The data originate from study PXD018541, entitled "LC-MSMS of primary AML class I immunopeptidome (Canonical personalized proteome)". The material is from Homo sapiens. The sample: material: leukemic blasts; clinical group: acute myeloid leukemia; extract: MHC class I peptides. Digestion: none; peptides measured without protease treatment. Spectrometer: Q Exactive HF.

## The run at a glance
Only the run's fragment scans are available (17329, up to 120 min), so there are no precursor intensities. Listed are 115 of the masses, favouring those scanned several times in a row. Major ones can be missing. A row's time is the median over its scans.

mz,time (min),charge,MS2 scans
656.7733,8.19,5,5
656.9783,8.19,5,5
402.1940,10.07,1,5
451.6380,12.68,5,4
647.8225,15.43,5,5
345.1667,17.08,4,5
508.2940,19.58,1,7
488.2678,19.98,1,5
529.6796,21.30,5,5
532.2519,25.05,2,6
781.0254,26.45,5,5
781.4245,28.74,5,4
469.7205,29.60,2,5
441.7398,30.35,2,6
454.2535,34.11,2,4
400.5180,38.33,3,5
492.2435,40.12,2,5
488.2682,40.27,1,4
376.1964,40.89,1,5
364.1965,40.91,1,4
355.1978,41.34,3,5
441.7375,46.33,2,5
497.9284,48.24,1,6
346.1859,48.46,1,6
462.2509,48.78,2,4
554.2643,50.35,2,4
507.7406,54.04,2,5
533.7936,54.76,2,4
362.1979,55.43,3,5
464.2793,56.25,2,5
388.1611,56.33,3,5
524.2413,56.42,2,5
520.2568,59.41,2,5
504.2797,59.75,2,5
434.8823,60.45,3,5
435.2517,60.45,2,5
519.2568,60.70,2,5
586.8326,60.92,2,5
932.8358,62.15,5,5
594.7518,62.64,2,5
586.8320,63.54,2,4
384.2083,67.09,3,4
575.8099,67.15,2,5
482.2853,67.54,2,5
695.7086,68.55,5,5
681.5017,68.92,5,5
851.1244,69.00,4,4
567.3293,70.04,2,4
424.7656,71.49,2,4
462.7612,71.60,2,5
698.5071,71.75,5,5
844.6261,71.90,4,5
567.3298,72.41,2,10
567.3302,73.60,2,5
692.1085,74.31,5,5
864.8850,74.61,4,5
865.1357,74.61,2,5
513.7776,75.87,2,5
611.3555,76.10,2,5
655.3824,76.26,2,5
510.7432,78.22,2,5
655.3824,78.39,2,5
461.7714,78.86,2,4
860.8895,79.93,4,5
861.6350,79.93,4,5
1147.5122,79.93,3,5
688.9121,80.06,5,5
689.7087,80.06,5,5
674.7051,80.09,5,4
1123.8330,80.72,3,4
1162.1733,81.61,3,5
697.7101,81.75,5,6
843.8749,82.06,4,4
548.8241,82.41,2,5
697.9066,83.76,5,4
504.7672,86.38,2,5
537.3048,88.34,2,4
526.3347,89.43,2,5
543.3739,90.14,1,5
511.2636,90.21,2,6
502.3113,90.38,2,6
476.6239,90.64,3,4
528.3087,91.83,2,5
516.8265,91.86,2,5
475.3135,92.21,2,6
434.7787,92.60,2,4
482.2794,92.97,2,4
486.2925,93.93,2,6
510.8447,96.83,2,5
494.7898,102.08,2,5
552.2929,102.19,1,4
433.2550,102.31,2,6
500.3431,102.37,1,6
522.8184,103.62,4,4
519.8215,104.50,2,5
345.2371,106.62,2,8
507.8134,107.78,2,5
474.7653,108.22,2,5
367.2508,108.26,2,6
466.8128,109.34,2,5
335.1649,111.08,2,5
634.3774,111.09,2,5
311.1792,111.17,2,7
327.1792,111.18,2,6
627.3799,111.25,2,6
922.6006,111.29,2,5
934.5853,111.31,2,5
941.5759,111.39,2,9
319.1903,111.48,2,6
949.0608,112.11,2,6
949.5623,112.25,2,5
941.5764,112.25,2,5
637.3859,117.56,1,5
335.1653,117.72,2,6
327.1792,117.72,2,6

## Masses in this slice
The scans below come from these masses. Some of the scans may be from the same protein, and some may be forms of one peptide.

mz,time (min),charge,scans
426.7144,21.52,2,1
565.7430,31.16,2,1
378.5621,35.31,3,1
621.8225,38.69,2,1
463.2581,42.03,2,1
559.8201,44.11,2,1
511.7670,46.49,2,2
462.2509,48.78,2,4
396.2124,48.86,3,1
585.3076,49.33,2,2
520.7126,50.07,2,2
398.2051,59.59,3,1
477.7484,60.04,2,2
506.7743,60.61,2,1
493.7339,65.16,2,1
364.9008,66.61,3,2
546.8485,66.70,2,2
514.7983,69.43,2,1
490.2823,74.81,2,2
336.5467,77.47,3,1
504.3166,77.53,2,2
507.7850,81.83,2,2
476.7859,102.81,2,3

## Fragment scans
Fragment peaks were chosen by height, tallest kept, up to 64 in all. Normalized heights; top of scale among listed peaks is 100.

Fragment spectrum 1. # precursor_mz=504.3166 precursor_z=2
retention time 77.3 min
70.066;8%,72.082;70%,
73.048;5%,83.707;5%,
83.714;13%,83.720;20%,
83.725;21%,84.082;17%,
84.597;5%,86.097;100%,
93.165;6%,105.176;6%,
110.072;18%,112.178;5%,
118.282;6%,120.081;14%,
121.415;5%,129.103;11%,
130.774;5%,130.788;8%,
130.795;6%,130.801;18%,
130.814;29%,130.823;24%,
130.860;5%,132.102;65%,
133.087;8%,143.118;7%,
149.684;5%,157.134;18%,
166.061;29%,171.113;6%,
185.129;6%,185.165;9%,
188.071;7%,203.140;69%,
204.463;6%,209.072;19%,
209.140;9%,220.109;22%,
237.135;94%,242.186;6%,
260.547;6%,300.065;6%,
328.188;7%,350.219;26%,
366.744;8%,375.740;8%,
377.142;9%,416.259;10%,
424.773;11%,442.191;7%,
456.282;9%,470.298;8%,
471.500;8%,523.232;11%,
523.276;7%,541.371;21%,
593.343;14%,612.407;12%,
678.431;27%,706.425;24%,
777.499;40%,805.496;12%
Labelled peaks:
* 132.102 = y1 +L
* 203.140 = y2 +A
* 237.135 = b2 +VH
* 350.219 = b3 +L
* 593.343 = b5 +KD
* 706.425 = b6 +L
* 805.496 = b7 +V
* 185.129 = y2-H2O
* 209.140 = a2
* 678.431 = a6
* 777.499 = a7
* 143.118 = int VA-CO
* 171.113 = int VA
* 242.186 = int LK
* 328.188 = int DLV
* 456.282 = int KDLV
* 470.298 = int LKDL
* 72.082 = Imm-V
* 84.082 = Imm-K-NH3
* 86.097 = Imm-L/I
* 110.072 = Imm-H
Match: VHLKDLVAL (high, 99%)
From: RAS guanyl-releasing protein 2 (RASGRP2, Q7LDG7)

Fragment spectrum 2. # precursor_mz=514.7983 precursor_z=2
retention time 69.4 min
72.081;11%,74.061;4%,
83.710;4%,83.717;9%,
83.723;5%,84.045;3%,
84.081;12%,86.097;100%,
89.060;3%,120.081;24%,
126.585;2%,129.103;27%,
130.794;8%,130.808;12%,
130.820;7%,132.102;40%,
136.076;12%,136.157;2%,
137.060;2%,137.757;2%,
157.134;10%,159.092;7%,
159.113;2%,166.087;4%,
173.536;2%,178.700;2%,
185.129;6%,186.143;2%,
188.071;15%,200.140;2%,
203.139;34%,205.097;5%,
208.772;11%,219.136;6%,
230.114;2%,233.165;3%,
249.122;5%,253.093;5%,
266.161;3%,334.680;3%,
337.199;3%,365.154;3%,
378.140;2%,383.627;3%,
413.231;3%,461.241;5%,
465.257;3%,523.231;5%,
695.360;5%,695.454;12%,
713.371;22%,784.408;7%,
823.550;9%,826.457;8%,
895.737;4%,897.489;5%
Labelled peaks:
* 132.102 = y1 +L
* 203.139 = y2 +A
* 266.161 = b2 +KH
* 337.199 = b3 +A
* 465.257 = b4 +Q
* 713.371 = b6 +TF
* 826.457 = b7 +I
* 897.489 = b8 +A
* 185.129 = y2-H2O
* 695.360 = b6-H2O
* 230.114 = int QT
* 249.122 = int TF
* 74.061 = Imm-T
* 84.045 = Imm-Q-NH3
* 84.081 = Imm-K-NH3
* 86.097 = Imm-L/I
* 120.081 = Imm-F
Match: KHAQTFIAL (low, 50%) or KHAQTFLAL (low, 50%)
From: G1/S-specific cyclin-D2 (CCND2, P30279) (or a close relative)

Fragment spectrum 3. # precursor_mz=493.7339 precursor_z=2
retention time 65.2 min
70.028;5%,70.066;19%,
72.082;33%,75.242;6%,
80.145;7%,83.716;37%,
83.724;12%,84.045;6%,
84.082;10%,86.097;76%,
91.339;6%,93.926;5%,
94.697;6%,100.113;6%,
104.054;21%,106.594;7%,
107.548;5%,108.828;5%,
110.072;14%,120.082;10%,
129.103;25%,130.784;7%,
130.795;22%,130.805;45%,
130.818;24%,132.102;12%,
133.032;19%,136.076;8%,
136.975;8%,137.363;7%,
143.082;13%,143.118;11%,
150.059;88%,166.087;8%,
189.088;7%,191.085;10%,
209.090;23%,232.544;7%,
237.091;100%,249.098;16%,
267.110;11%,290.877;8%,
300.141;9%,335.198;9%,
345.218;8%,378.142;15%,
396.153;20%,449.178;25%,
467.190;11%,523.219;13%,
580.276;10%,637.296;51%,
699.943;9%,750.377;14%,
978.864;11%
Labelled peaks:
* 150.059 = y1 +M
* 237.091 = y2 +S
* 267.110 = b2 +EH
* 396.153 = b3 +E
* 467.190 = b4 +A
* 580.276 = b5 +L
* 637.296 = b6 +G
* 750.377 = b7 +I
* 249.098 = b2-H2O
* 378.142 = b3-H2O
* 449.178 = b4-H2O
* 84.045 = Imm-E-H2O
* 86.097 = Imm-L/I
* 104.054 = Imm-M
* 110.072 = Imm-H
Match: EHEALGISM (high, 99%)
From: Translation initiation factor eIF2B subunit epsilon (EIF2B5, Q13144)

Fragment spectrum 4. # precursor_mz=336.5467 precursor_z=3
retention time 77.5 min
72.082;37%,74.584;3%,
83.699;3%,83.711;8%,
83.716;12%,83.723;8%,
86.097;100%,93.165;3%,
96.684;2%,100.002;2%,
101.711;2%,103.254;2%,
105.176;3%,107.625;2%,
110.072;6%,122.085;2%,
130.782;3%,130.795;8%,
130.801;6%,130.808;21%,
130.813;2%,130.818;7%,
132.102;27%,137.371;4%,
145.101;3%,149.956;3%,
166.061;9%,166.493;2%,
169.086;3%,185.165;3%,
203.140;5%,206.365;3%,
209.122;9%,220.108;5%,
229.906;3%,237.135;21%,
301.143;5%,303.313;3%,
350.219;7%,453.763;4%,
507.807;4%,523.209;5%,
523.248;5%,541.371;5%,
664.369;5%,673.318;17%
The same neutral mass as scan 1, at another charge and at about the same time. Shared peaks include scan 1's b2, b3, y1 and y2.
Labelled peaks:
* 132.102 = y1 +L
* 203.140 = y2 +A
* 237.135 = b2 +VH
* 350.219 = b3 +L
* 72.082 = Imm-V
* 86.097 = Imm-L/I
* 110.072 = Imm-H
Match: VHLKDLVAL (fairly high, 95%)
From: RAS guanyl-releasing protein 2 (RASGRP2, Q7LDG7)

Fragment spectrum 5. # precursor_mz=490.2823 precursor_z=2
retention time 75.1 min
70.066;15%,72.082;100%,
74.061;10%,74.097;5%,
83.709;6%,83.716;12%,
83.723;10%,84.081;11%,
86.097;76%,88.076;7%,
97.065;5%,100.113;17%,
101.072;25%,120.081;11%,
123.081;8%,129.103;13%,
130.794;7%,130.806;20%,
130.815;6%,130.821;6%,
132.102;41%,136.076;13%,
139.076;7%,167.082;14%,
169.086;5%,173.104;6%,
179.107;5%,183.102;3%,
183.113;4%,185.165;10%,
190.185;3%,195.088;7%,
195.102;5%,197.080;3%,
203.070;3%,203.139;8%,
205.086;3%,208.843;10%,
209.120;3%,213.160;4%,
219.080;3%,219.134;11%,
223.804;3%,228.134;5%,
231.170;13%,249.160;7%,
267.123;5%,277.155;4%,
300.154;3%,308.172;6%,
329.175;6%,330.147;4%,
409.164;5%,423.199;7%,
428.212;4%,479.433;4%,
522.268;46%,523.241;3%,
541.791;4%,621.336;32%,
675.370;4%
Labelled peaks:
* 132.102 = y1 +L
* 231.170 = y2 +V
* 195.088 = b2 +GH
* 308.172 = b3 +I
* 423.199 = b4 +D
* 522.268 = b5 +V
* 621.336 = b6 +V
* 213.160 = y2-H2O
* 228.134 = int VQ
* 72.082 = Imm-V
* 86.097 = Imm-L/I
* 101.072 = Imm-Q
Match: GHIDVVQVL (high, 99%)
From: Ankyrin repeat domain-containing protein 50 (ANKRD50, Q9ULJ7)

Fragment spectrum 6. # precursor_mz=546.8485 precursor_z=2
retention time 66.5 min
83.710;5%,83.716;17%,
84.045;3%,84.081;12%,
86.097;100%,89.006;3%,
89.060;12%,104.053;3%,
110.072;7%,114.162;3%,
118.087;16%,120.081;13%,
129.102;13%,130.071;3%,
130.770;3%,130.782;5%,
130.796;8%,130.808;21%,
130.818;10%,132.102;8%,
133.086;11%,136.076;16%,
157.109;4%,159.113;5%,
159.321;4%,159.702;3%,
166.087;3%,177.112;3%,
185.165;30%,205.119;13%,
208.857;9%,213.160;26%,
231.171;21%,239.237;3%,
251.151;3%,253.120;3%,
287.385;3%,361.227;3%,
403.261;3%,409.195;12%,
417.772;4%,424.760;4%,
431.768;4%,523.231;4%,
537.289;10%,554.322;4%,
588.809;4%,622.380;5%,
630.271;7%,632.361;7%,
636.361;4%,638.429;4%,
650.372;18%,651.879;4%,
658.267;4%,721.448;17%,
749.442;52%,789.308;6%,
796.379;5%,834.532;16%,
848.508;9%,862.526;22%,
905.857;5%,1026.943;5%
Labelled peaks:
* 132.102 = y1 +L
* 231.171 = y2 +V
* 409.195 = b3 +RHD
* 537.289 = b4 +K
* 650.372 = b5 +I
* 749.442 = b6 +V
* 862.526 = b7 +I
* 431.768 = b7^2+
* 213.160 = y2-H2O
* 632.361 = b5-H2O
* 622.380 = a5
* 721.448 = a6
* 834.532 = a7
* 84.081 = Imm-K-NH3
* 86.097 = Imm-L/I
* 110.072 = Imm-H
Match: RHDKIVIVL (high, 99%)
From: WD repeat domain phosphoinositide-interacting protein 4 (WDR45, Q9Y484)

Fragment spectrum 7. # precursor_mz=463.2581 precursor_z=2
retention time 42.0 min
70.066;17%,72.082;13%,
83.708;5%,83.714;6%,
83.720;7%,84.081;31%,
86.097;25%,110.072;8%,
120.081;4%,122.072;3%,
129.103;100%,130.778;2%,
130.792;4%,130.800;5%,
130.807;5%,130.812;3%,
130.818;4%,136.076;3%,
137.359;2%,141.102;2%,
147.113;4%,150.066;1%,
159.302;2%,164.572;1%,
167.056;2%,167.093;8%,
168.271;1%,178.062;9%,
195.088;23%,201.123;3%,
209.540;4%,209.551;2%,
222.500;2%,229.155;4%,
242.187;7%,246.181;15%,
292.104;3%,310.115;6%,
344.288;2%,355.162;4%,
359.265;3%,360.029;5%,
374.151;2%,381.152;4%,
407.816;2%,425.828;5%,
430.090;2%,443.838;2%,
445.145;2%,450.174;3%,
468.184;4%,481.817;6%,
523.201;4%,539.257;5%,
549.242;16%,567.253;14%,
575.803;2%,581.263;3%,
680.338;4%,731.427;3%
Labelled peaks:
* 246.181 = y2 +KV
* 359.265 = y3 +L
* 731.427 = y7
* 195.088 = b2 +GH
* 310.115 = b3 +D
* 381.152 = b4 +A
* 468.184 = b5 +S
* 567.253 = b6 +V
* 680.338 = b7 +L
* 229.155 = y2-NH3
* 292.104 = b3-H2O
* 450.174 = b5-H2O
* 549.242 = b6-H2O
* 167.093 = a2
* 539.257 = a6
* 72.082 = Imm-V
* 84.081 = Imm-K-NH3
* 86.097 = Imm-L/I
* 110.072 = Imm-H
Match: GHDASVLKV (high, 99%)
From: Transducin beta-like protein 3 (TBL3, Q12788)

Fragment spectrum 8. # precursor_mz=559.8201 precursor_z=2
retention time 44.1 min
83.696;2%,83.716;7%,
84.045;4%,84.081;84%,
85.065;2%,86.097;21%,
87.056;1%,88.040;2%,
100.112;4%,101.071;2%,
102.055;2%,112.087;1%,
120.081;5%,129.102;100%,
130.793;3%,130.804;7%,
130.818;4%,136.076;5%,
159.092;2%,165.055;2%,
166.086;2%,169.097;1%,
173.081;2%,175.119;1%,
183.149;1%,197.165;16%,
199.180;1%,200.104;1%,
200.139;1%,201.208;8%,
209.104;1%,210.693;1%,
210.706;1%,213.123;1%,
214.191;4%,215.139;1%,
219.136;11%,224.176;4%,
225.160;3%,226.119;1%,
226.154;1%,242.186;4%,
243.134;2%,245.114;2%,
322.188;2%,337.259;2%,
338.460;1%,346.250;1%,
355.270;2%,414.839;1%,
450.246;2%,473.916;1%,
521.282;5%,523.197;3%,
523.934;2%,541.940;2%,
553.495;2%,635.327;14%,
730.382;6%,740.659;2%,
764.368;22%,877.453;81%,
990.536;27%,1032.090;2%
Labelled peaks:
* 166.086 = y1 +F
* 322.188 = y2 +R
* 450.246 = y3 +Q
* 521.282 = y4 +A
* 635.327 = y5 +N
* 764.368 = y6 +E
* 877.453 = y7 +L
* 990.536 = y8 +I
* 242.186 = b2 +KI
* 355.270 = b3 +L
* 224.176 = b2-H2O
* 225.160 = b2-NH3
* 337.259 = b3-H2O
* 214.191 = a2
* 84.045 = Imm-E-H2O
* 84.081 = Imm-K-NH3
* 86.097 = Imm-L/I
* 87.056 = Imm-N
* 101.071 = Imm-Q
* 102.055 = Imm-E
* 112.087 = Imm-R-NH3
* 120.081 = Imm-F
Match: KILENAQRF (high, 99%)
From: Signal transducer and activator of transcription 1-alpha/beta (STAT1, P42224)

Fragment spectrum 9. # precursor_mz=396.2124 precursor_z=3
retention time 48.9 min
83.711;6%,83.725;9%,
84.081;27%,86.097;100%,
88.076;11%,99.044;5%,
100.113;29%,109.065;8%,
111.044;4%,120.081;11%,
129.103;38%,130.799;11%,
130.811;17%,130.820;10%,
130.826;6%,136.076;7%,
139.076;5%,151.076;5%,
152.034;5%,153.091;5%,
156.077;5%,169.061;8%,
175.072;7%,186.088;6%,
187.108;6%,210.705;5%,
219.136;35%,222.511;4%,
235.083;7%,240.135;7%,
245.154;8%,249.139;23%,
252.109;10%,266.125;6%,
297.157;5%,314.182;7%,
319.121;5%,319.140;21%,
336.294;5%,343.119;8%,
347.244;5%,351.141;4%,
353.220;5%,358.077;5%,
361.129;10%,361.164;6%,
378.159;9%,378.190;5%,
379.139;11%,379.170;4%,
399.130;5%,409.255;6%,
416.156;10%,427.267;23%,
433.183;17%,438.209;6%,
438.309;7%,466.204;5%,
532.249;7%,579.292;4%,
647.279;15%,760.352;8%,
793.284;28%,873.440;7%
Labelled peaks:
* 319.140 = y2 +HY
* 433.183 = y3 +N
* 532.249 = y4 +V
* 647.279 = y5 +D
* 760.352 = y6 +I
* 873.440 = y7 +L
* 186.088 = b2 +GQ
* 314.182 = b3 +K
* 427.267 = b4 +L
* 416.156 = y3-NH3
* 169.061 = b2-NH3
* 297.157 = b3-NH3
* 409.255 = b4-H2O
* 466.204 = int DVNH
* 84.081 = Imm-K-NH3
* 86.097 = Imm-L/I
* 136.076 = Imm-Y
Match: GQKLIDVNHY (high, 99%)
From: Spectrin alpha chain, non-erythrocytic 1 (SPTAN1, Q13813)

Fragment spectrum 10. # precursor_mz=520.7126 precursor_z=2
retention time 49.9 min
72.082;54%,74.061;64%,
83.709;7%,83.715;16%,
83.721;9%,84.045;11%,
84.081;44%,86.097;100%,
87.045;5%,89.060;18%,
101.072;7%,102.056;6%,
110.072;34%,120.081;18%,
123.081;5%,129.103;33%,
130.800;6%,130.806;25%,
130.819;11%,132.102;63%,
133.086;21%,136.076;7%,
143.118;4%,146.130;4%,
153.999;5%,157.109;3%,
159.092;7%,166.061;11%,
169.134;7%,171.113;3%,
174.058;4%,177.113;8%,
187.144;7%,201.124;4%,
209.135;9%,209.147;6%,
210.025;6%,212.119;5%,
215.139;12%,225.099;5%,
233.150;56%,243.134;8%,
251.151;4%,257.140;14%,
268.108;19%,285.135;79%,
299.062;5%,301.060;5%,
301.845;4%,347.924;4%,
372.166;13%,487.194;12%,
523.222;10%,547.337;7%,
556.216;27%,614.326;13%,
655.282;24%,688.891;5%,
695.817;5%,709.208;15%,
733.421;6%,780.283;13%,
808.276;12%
Labelled peaks:
* 132.102 = y1 +L
* 233.150 = y2 +T
* 225.099 = b2 +SH
* 808.276 = b7
* 215.139 = y2-H2O
* 556.216 = b5-H2O
* 780.283 = a7
* 487.194 = int HDAY
* 74.061 = Imm-T
* 86.097 = Imm-L/I
* 110.072 = Imm-H
* 136.076 = Imm-Y
Match: SHDAYMCTL (medium, 80%)
From: Mediator of RNA polymerase II transcription subunit 12-like protein (MED12L, Q86YW9), if the peptide is right

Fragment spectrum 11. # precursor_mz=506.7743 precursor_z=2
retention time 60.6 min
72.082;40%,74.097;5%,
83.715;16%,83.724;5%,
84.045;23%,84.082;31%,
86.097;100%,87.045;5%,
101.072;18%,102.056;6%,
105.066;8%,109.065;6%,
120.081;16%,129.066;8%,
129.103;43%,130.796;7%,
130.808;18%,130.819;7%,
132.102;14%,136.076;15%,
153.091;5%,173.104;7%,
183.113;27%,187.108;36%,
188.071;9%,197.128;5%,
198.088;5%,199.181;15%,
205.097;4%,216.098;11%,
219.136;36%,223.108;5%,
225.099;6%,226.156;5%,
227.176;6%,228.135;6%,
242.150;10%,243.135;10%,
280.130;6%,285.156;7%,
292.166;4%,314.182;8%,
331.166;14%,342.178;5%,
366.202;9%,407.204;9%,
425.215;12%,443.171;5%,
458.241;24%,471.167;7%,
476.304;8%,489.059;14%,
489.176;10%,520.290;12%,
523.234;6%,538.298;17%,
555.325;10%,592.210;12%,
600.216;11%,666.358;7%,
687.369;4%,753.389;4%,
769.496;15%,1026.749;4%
Labelled peaks:
* 132.102 = y1 +L
* 225.099 = b2 +HS
* 425.215 = b4 +LS
* 538.298 = b5 +L
* 666.358 = b6 +Q
* 753.389 = b7 +S
* 242.150 = y2-H2O
* 243.135 = y2-NH3
* 407.204 = b4-H2O
* 520.290 = b5-H2O
* 84.045 = Imm-Q-NH3
* 86.097 = Imm-L/I
* 101.072 = Imm-Q
Match: HSLSLQSQL (high, 99%)
From: Transmembrane protein 71 (TMEM71, Q6P5X7)

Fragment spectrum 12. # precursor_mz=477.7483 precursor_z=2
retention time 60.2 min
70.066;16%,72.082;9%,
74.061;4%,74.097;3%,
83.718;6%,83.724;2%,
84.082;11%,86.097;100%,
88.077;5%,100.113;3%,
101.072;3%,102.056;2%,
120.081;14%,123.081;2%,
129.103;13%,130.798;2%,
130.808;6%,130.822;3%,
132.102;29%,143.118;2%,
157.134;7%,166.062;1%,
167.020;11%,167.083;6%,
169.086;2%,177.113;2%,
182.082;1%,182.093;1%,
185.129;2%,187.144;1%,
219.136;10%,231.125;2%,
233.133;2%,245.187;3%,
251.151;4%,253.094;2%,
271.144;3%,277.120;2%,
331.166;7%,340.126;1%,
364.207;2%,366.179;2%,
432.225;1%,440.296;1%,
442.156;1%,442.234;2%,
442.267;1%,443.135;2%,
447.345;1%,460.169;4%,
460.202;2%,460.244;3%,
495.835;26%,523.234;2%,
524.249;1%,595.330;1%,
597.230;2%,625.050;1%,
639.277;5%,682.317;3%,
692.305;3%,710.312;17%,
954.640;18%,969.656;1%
Labelled peaks:
* 132.102 = y1 +L
* 245.187 = y2 +L
* 251.151 = b2 +LH
* 366.179 = b3 +D
* 524.249 = b5 +SA
* 639.277 = b6 +D
* 710.312 = b7 +A
* 692.305 = b7-H2O
* 682.317 = a7
* 157.134 = int AL-CO
* 185.129 = int AL
* 253.094 = int HD
* 340.126 = int HDS
* 86.097 = Imm-L/I
Match: LHDSADALL (high, 99%)
From: Ceramide synthase 6 (CERS6, Q6ZMG9)

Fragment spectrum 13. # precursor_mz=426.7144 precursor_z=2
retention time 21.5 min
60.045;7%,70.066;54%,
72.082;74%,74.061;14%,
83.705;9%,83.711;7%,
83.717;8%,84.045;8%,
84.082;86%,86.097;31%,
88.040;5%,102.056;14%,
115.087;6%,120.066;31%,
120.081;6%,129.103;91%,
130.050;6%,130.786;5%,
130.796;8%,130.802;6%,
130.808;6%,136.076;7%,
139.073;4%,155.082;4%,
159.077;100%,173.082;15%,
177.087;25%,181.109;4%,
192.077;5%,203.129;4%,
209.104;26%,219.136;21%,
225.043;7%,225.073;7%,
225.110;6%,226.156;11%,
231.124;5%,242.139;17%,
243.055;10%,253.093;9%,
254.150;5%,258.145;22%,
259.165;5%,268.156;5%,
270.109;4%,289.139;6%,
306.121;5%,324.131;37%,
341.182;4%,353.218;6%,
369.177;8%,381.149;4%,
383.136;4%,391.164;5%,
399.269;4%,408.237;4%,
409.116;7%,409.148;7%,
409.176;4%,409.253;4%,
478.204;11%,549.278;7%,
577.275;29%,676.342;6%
Labelled peaks:
* 120.066 = y1 +T
* 177.087 = y2 +G
* 209.104 = b2 +AH
* 324.131 = b3 +D
* 478.204 = b5 +PG
* 577.275 = b6 +V
* 289.139 = b6^2+
* 676.342 = b7 +V
* 102.056 = y1-H2O
* 159.077 = y2-H2O
* 258.145 = y3-H2O
* 306.121 = b3-H2O
* 181.109 = a2
* 549.278 = a6
* 155.082 = int PG
* 253.093 = int HD
* 254.150 = int PGV
* 270.109 = int DPG
* 353.218 = int PGVV
* 369.177 = int DPGV
* 70.066 = Imm-P
* 72.082 = Imm-V
* 74.061 = Imm-T
* 88.040 = Imm-D
Match: AHDPGVVGT (high, 99%)
From: Apoptosis inducing factor BLCAP (BLCAP, P62952)

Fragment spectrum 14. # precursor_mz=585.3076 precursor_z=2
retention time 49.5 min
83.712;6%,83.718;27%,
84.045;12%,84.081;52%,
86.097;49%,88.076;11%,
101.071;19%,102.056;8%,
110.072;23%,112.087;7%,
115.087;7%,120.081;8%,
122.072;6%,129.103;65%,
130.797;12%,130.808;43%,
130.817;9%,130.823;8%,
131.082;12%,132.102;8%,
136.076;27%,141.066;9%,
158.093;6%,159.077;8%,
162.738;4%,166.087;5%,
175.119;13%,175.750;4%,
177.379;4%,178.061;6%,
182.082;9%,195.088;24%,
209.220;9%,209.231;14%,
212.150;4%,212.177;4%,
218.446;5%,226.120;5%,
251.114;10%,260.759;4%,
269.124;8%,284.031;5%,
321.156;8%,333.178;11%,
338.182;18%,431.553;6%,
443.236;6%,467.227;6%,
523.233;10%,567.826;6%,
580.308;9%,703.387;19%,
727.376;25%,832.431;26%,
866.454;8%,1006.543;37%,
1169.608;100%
Labelled peaks:
* 182.082 = y1 +Y
* 338.182 = y2 +R
* 467.227 = y3 +E
* 580.308 = y4 +L
* 727.376 = y5 +F
* 159.077 = b2 +GT
* 443.236 = b4 +QR
* 703.387 = b6 +FL
* 832.431 = b7 +E
* 321.156 = y2-NH3
* 866.454 = y6-NH3
* 141.066 = b2-H2O
* 269.124 = b3-H2O
* 131.082 = a2
* 1169.608 = prec
* 84.045 = Imm-E-H2O
* 86.097 = Imm-L/I
* 101.071 = Imm-Q
* 102.056 = Imm-E
* 112.087 = Imm-R-NH3
* 120.081 = Imm-F
* 136.076 = Imm-Y
Match: GTQRFLERY (high, 99%)
From: HLA class II histocompatibility antigen, DP beta 1 chain (HLA-DPB1, P04440)

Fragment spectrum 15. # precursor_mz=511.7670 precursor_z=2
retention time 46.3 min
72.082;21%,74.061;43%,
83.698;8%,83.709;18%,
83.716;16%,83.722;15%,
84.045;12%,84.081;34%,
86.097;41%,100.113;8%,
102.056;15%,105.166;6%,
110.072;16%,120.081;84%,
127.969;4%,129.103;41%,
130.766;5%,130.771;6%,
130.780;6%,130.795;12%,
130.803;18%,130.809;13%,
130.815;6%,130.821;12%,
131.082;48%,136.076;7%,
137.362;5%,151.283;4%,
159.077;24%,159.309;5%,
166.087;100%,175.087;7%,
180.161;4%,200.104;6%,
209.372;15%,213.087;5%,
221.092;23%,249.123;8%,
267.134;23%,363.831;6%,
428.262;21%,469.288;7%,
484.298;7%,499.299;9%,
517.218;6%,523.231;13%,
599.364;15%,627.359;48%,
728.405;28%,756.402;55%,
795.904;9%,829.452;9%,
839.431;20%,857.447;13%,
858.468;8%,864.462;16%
Labelled peaks:
* 166.087 = y1 +F
* 267.134 = y2 +T
* 864.462 = y7
* 159.077 = b2 +SA
* 428.262 = b4 +LR
* 499.299 = b5 +A
* 627.359 = b6 +Q
* 756.402 = b7 +E
* 857.447 = b8 +T
* 249.123 = y2-H2O
* 839.431 = b8-H2O
* 131.082 = a2
* 599.364 = a6
* 728.405 = a7
* 829.452 = a8
* 200.104 = int AQ
* 469.288 = int LRAQ
* 74.061 = Imm-T
* 84.045 = Imm-E-H2O
* 86.097 = Imm-L/I
* 102.056 = Imm-E
* 120.081 = Imm-F
Match: SALRAQETF (high, 99%)
From: Monoacylglycerol lipase ABHD2 (ABHD2, P08910)

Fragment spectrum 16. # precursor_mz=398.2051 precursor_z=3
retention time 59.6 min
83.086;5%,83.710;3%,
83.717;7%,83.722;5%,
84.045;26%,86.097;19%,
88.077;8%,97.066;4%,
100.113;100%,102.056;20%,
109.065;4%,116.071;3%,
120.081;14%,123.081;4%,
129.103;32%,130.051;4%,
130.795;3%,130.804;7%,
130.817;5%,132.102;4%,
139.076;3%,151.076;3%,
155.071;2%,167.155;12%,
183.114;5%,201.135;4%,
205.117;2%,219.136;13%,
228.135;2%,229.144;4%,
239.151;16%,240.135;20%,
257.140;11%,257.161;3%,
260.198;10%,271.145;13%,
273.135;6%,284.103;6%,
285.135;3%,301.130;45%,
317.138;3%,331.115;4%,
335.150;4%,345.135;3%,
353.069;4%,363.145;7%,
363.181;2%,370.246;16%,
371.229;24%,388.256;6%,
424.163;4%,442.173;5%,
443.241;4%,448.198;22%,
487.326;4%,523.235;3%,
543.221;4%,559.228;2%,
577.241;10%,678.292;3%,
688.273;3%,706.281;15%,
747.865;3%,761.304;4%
Labelled peaks:
* 132.102 = y1 +L
* 260.198 = y2 +K
* 388.256 = y3 +Q
* 487.326 = y4 +V
* 301.130 = b2 +YH
* 448.198 = b3 +F
* 577.241 = b4 +E
* 706.281 = b5 +E
* 370.246 = y3-H2O
* 371.229 = y3-NH3
* 559.228 = b4-H2O
* 688.273 = b5-H2O
* 273.135 = a2
* 678.292 = a5
* 543.221 = int HFEE
* 84.045 = Imm-E-H2O
* 86.097 = Imm-L/I
* 102.056 = Imm-E
* 120.081 = Imm-F
Match: YHFEEVQKL (high, 99%)
From: Copine-2 (CPNE2, Q96FN4)

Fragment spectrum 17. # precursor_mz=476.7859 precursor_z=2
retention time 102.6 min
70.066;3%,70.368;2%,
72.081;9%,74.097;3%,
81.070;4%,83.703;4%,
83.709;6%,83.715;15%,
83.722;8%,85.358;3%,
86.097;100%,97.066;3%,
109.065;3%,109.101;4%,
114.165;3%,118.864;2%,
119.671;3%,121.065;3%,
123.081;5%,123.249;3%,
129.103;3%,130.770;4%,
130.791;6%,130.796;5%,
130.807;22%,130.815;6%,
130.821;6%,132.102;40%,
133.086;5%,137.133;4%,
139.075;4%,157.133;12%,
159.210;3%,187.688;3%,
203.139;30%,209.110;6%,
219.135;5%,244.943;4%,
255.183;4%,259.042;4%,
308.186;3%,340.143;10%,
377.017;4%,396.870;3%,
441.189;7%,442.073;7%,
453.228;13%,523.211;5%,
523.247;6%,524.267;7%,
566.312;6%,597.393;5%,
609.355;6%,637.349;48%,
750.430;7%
Labelled peaks:
* 132.102 = y1 +L
* 203.139 = y2 +A
* 340.143 = b3 +MHA
* 453.228 = b4 +L
* 566.312 = b5 +L
* 637.349 = b6 +A
* 750.430 = b7 +I
* 609.355 = a6
* 86.097 = Imm-L/I
Match: MHALLAIAL (high, 99%)
From: Eukaryotic translation initiation factor 3 subunit L (EIF3L, Q9Y262)

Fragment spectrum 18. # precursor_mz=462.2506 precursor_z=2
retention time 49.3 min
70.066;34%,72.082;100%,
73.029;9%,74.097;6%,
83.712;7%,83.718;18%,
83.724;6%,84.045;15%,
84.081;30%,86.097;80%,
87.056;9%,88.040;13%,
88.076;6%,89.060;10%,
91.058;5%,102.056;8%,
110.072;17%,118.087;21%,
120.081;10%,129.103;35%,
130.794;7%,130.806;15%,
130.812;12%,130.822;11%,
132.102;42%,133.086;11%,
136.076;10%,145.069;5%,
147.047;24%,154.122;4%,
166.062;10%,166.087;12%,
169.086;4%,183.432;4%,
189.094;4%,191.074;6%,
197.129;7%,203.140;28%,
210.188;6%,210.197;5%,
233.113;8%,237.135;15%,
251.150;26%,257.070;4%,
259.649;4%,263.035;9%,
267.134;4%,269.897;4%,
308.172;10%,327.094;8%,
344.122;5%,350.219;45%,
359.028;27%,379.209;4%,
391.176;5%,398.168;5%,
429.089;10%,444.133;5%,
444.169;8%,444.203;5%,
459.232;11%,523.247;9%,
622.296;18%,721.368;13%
Labelled peaks:
* 132.102 = y1 +L
* 203.140 = y2 +A
* 237.135 = b2 +VH
* 308.172 = b3 +A
* 379.209 = b4 +A
* 622.296 = b7 +ADG
* 721.368 = b8 +V
* 72.082 = Imm-V
* 86.097 = Imm-L/I
* 88.040 = Imm-D
* 110.072 = Imm-H
Match: VHAAADGVAL (high, 99%)
From: Zinc transporter ZIP9 (SLC39A9, Q9NUM3)

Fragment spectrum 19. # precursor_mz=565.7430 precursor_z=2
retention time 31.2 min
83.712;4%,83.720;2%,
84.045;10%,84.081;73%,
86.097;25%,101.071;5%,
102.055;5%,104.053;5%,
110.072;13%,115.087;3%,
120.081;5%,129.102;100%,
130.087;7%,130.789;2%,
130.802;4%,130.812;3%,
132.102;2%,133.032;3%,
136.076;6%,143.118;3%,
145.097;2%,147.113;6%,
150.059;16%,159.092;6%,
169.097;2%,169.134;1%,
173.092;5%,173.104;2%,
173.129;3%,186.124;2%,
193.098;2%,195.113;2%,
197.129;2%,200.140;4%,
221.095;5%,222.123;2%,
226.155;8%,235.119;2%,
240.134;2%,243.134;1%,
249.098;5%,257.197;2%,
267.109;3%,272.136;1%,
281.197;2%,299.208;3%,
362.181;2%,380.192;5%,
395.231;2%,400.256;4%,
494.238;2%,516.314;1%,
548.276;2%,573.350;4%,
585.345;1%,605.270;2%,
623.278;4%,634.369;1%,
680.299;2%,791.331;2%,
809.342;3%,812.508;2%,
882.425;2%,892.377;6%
Labelled peaks:
* 150.059 = y1 +M
* 221.095 = y2 +A
* 267.109 = b2 +EH
* 380.192 = b3 +I
* 494.238 = b4 +N
* 623.278 = b5 +E
* 680.299 = b6 +G
* 809.342 = b7 +E
* 249.098 = b2-H2O
* 362.181 = b3-H2O
* 605.270 = b5-H2O
* 791.331 = b7-H2O
* 892.377 = b8-H2O
* 102.055 = a1
* 84.045 = Imm-E-H2O
* 86.097 = Imm-L/I
* 104.053 = Imm-M
* 110.072 = Imm-H
Match: EHINEGETAM (high, 99%)
From: Basigin (BSG, P35613)

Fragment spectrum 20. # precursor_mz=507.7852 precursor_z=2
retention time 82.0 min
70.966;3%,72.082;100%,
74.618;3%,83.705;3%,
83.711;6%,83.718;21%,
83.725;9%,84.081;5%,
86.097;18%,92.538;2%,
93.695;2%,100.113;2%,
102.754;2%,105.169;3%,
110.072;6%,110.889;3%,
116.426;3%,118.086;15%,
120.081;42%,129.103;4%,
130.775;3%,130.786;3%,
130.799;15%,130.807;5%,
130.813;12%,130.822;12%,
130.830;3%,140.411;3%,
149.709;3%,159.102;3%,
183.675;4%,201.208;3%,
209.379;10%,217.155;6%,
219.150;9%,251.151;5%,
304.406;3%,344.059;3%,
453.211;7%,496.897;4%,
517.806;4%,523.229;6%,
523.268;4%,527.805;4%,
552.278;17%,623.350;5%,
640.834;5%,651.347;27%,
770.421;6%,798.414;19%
Labelled peaks:
* 118.086 = y1 +V
* 217.155 = y2 +V
* 251.151 = b2 +IH
* 453.211 = b4 +SD
* 552.278 = b5 +V
* 651.347 = b6 +V
* 798.414 = b7 +F
* 623.350 = a6
* 770.421 = a7
* 72.082 = Imm-V
* 86.097 = Imm-L/I
* 110.072 = Imm-H
* 120.081 = Imm-F
Match: IHSDVVFVV (high, 99%)
From: Ankyrin repeat and BTB/POZ domain-containing protein 1 (ABTB1, Q969K4)

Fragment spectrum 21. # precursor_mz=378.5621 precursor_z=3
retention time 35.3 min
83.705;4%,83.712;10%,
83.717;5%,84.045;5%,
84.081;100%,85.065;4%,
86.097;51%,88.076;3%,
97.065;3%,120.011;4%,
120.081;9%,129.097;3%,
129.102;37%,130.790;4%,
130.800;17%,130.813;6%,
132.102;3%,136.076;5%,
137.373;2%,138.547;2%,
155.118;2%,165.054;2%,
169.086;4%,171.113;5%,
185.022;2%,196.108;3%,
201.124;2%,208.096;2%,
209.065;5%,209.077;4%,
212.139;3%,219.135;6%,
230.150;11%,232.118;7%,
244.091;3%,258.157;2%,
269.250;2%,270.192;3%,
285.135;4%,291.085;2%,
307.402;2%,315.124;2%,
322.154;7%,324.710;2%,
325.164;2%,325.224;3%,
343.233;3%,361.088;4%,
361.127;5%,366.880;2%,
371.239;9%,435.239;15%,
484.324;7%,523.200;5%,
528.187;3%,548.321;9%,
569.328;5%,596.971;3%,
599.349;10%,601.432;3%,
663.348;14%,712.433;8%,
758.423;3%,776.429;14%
Labelled peaks:
* 322.154 = y2 +RM(+15.99)
* 435.239 = y3 +I
* 548.321 = y4 +I
* 663.348 = y5 +D
* 776.429 = y6 +I
* 230.150 = b2 +KT
* 258.157 = y2-CH4SO
* 371.239 = y3-CH4SO
* 484.324 = y4-CH4SO
* 599.349 = y5-CH4SO
* 712.433 = y6-CH4SO
* 758.423 = y6-H2O
* 212.139 = b2-H2O
* 171.113 = b3-NH3^2+
* 569.328 = b5-NH3
* 325.224 = int TKI-H2O
* 343.233 = int TKI
* 84.081 = Imm-K-NH3
* 86.097 = Imm-L/I
Match: KTKIDIIRM(+15.99) (high, 99%)
From: Serine/threonine-protein kinase N1 (PKN1, Q16512)

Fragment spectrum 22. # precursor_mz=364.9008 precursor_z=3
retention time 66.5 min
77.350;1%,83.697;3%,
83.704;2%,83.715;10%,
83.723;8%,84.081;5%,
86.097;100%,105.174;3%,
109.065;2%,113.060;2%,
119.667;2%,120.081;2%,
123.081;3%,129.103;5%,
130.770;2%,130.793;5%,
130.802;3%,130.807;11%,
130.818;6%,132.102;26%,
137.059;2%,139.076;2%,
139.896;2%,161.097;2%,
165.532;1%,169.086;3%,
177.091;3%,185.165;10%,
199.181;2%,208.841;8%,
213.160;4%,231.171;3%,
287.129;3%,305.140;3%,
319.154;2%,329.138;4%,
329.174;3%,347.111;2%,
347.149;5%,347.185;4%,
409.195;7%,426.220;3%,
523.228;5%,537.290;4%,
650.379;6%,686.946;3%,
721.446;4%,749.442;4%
The same neutral mass as scan 6, in a different charge state and at about the same time. Shared peaks include that scan's b3, b4, b5, b6, y1 and y2.
Labelled peaks:
* 132.102 = y1 +L
* 231.171 = y2 +V
* 409.195 = b3 +RHD
* 537.290 = b4 +K
* 650.379 = b5 +I
* 749.442 = b6 +V
* 213.160 = y2-H2O
* 139.076 = b2-NH3^2+
* 721.446 = a6
* 84.081 = Imm-K-NH3
* 86.097 = Imm-L/I
Match: RHDKIVIVL (high, 99%)
From: WD repeat domain phosphoinositide-interacting protein 4 (WDR45, Q9Y484)

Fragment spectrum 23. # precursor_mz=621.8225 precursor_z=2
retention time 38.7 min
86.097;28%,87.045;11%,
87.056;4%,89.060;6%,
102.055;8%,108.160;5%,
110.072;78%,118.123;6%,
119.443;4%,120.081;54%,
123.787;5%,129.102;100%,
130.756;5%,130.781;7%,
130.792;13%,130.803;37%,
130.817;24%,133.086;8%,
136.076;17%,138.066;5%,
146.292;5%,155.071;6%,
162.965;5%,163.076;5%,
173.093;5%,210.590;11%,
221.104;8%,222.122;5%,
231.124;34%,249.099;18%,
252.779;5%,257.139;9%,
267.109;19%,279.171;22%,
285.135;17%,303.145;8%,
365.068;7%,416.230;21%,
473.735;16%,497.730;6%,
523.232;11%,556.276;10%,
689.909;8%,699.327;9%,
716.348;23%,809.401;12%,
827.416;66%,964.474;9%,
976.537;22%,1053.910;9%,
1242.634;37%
Labelled peaks:
* 279.171 = y2 +FL
* 416.230 = y3 +H
* 976.537 = y7
* 267.109 = b2 +EH
* 699.327 = b5 +FRE
* 827.416 = b6 +K
* 964.474 = b7 +H
* 556.276 = b8^2+ +F
* 249.099 = b2-H2O
* 809.401 = b6-H2O
* 473.735 = b7-H2O^2+
* 102.055 = a1
* 1242.634 = prec
* 257.139 = int HF-CO
* 285.135 = int HF
* 86.097 = Imm-L/I
* 110.072 = Imm-H
* 120.081 = Imm-F
Match: EHFREKHFL (high, 99%)
From: E3 ubiquitin-protein ligase ZNF598 (ZNF598, Q86UK7)

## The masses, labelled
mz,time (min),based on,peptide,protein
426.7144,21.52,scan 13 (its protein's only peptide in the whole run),AHDPGVVGT,BLCAP (rests on one peptide)
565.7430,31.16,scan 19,EHINEGETAM,BSG
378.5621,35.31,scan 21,KTKIDIIRM(+15.99),PKN1
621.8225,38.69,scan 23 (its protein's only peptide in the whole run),EHFREKHFL,ZNF598 (rests on one peptide)
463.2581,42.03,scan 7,GHDASVLKV,TBL3
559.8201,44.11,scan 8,KILENAQRF,STAT1
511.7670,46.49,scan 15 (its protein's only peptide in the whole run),SALRAQETF,ABHD2 (rests on one peptide)
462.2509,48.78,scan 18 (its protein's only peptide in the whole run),VHAAADGVAL,SLC39A9 (rests on one peptide)
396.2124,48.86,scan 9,GQKLIDVNHY,SPTAN1
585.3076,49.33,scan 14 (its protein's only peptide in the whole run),GTQRFLERY,HLA-DPB1 (rests on one peptide)
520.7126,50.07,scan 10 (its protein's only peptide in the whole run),SHDAYMCTL (uncertain),"MED12L, if the peptide is right (rests on one peptide)"
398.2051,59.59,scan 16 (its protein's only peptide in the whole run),YHFEEVQKL,CPNE2 (rests on one peptide)
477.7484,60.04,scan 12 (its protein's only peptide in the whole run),LHDSADALL,CERS6 (rests on one peptide)
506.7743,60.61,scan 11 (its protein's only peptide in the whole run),HSLSLQSQL,TMEM71 (rests on one peptide)
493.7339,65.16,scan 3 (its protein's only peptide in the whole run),EHEALGISM,EIF2B5 (rests on one peptide)
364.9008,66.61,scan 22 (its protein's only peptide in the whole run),RHDKIVIVL,WDR45 (rests on one peptide)
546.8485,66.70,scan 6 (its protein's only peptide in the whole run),RHDKIVIVL,WDR45 (rests on one peptide)
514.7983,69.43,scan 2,KHAQTFIAL (I or L uncertain),CCND2 (or a close relative)
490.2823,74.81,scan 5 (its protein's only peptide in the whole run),GHIDVVQVL,ANKRD50 (rests on one peptide)
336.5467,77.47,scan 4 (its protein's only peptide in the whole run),VHLKDLVAL,RASGRP2 (rests on one peptide)
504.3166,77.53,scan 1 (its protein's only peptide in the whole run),VHLKDLVAL,RASGRP2 (rests on one peptide)
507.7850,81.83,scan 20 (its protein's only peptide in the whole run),IHSDVVFVV,ABTB1 (rests on one peptide)
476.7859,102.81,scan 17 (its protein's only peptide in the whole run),MHALLAIAL,EIF3L (rests on one peptide)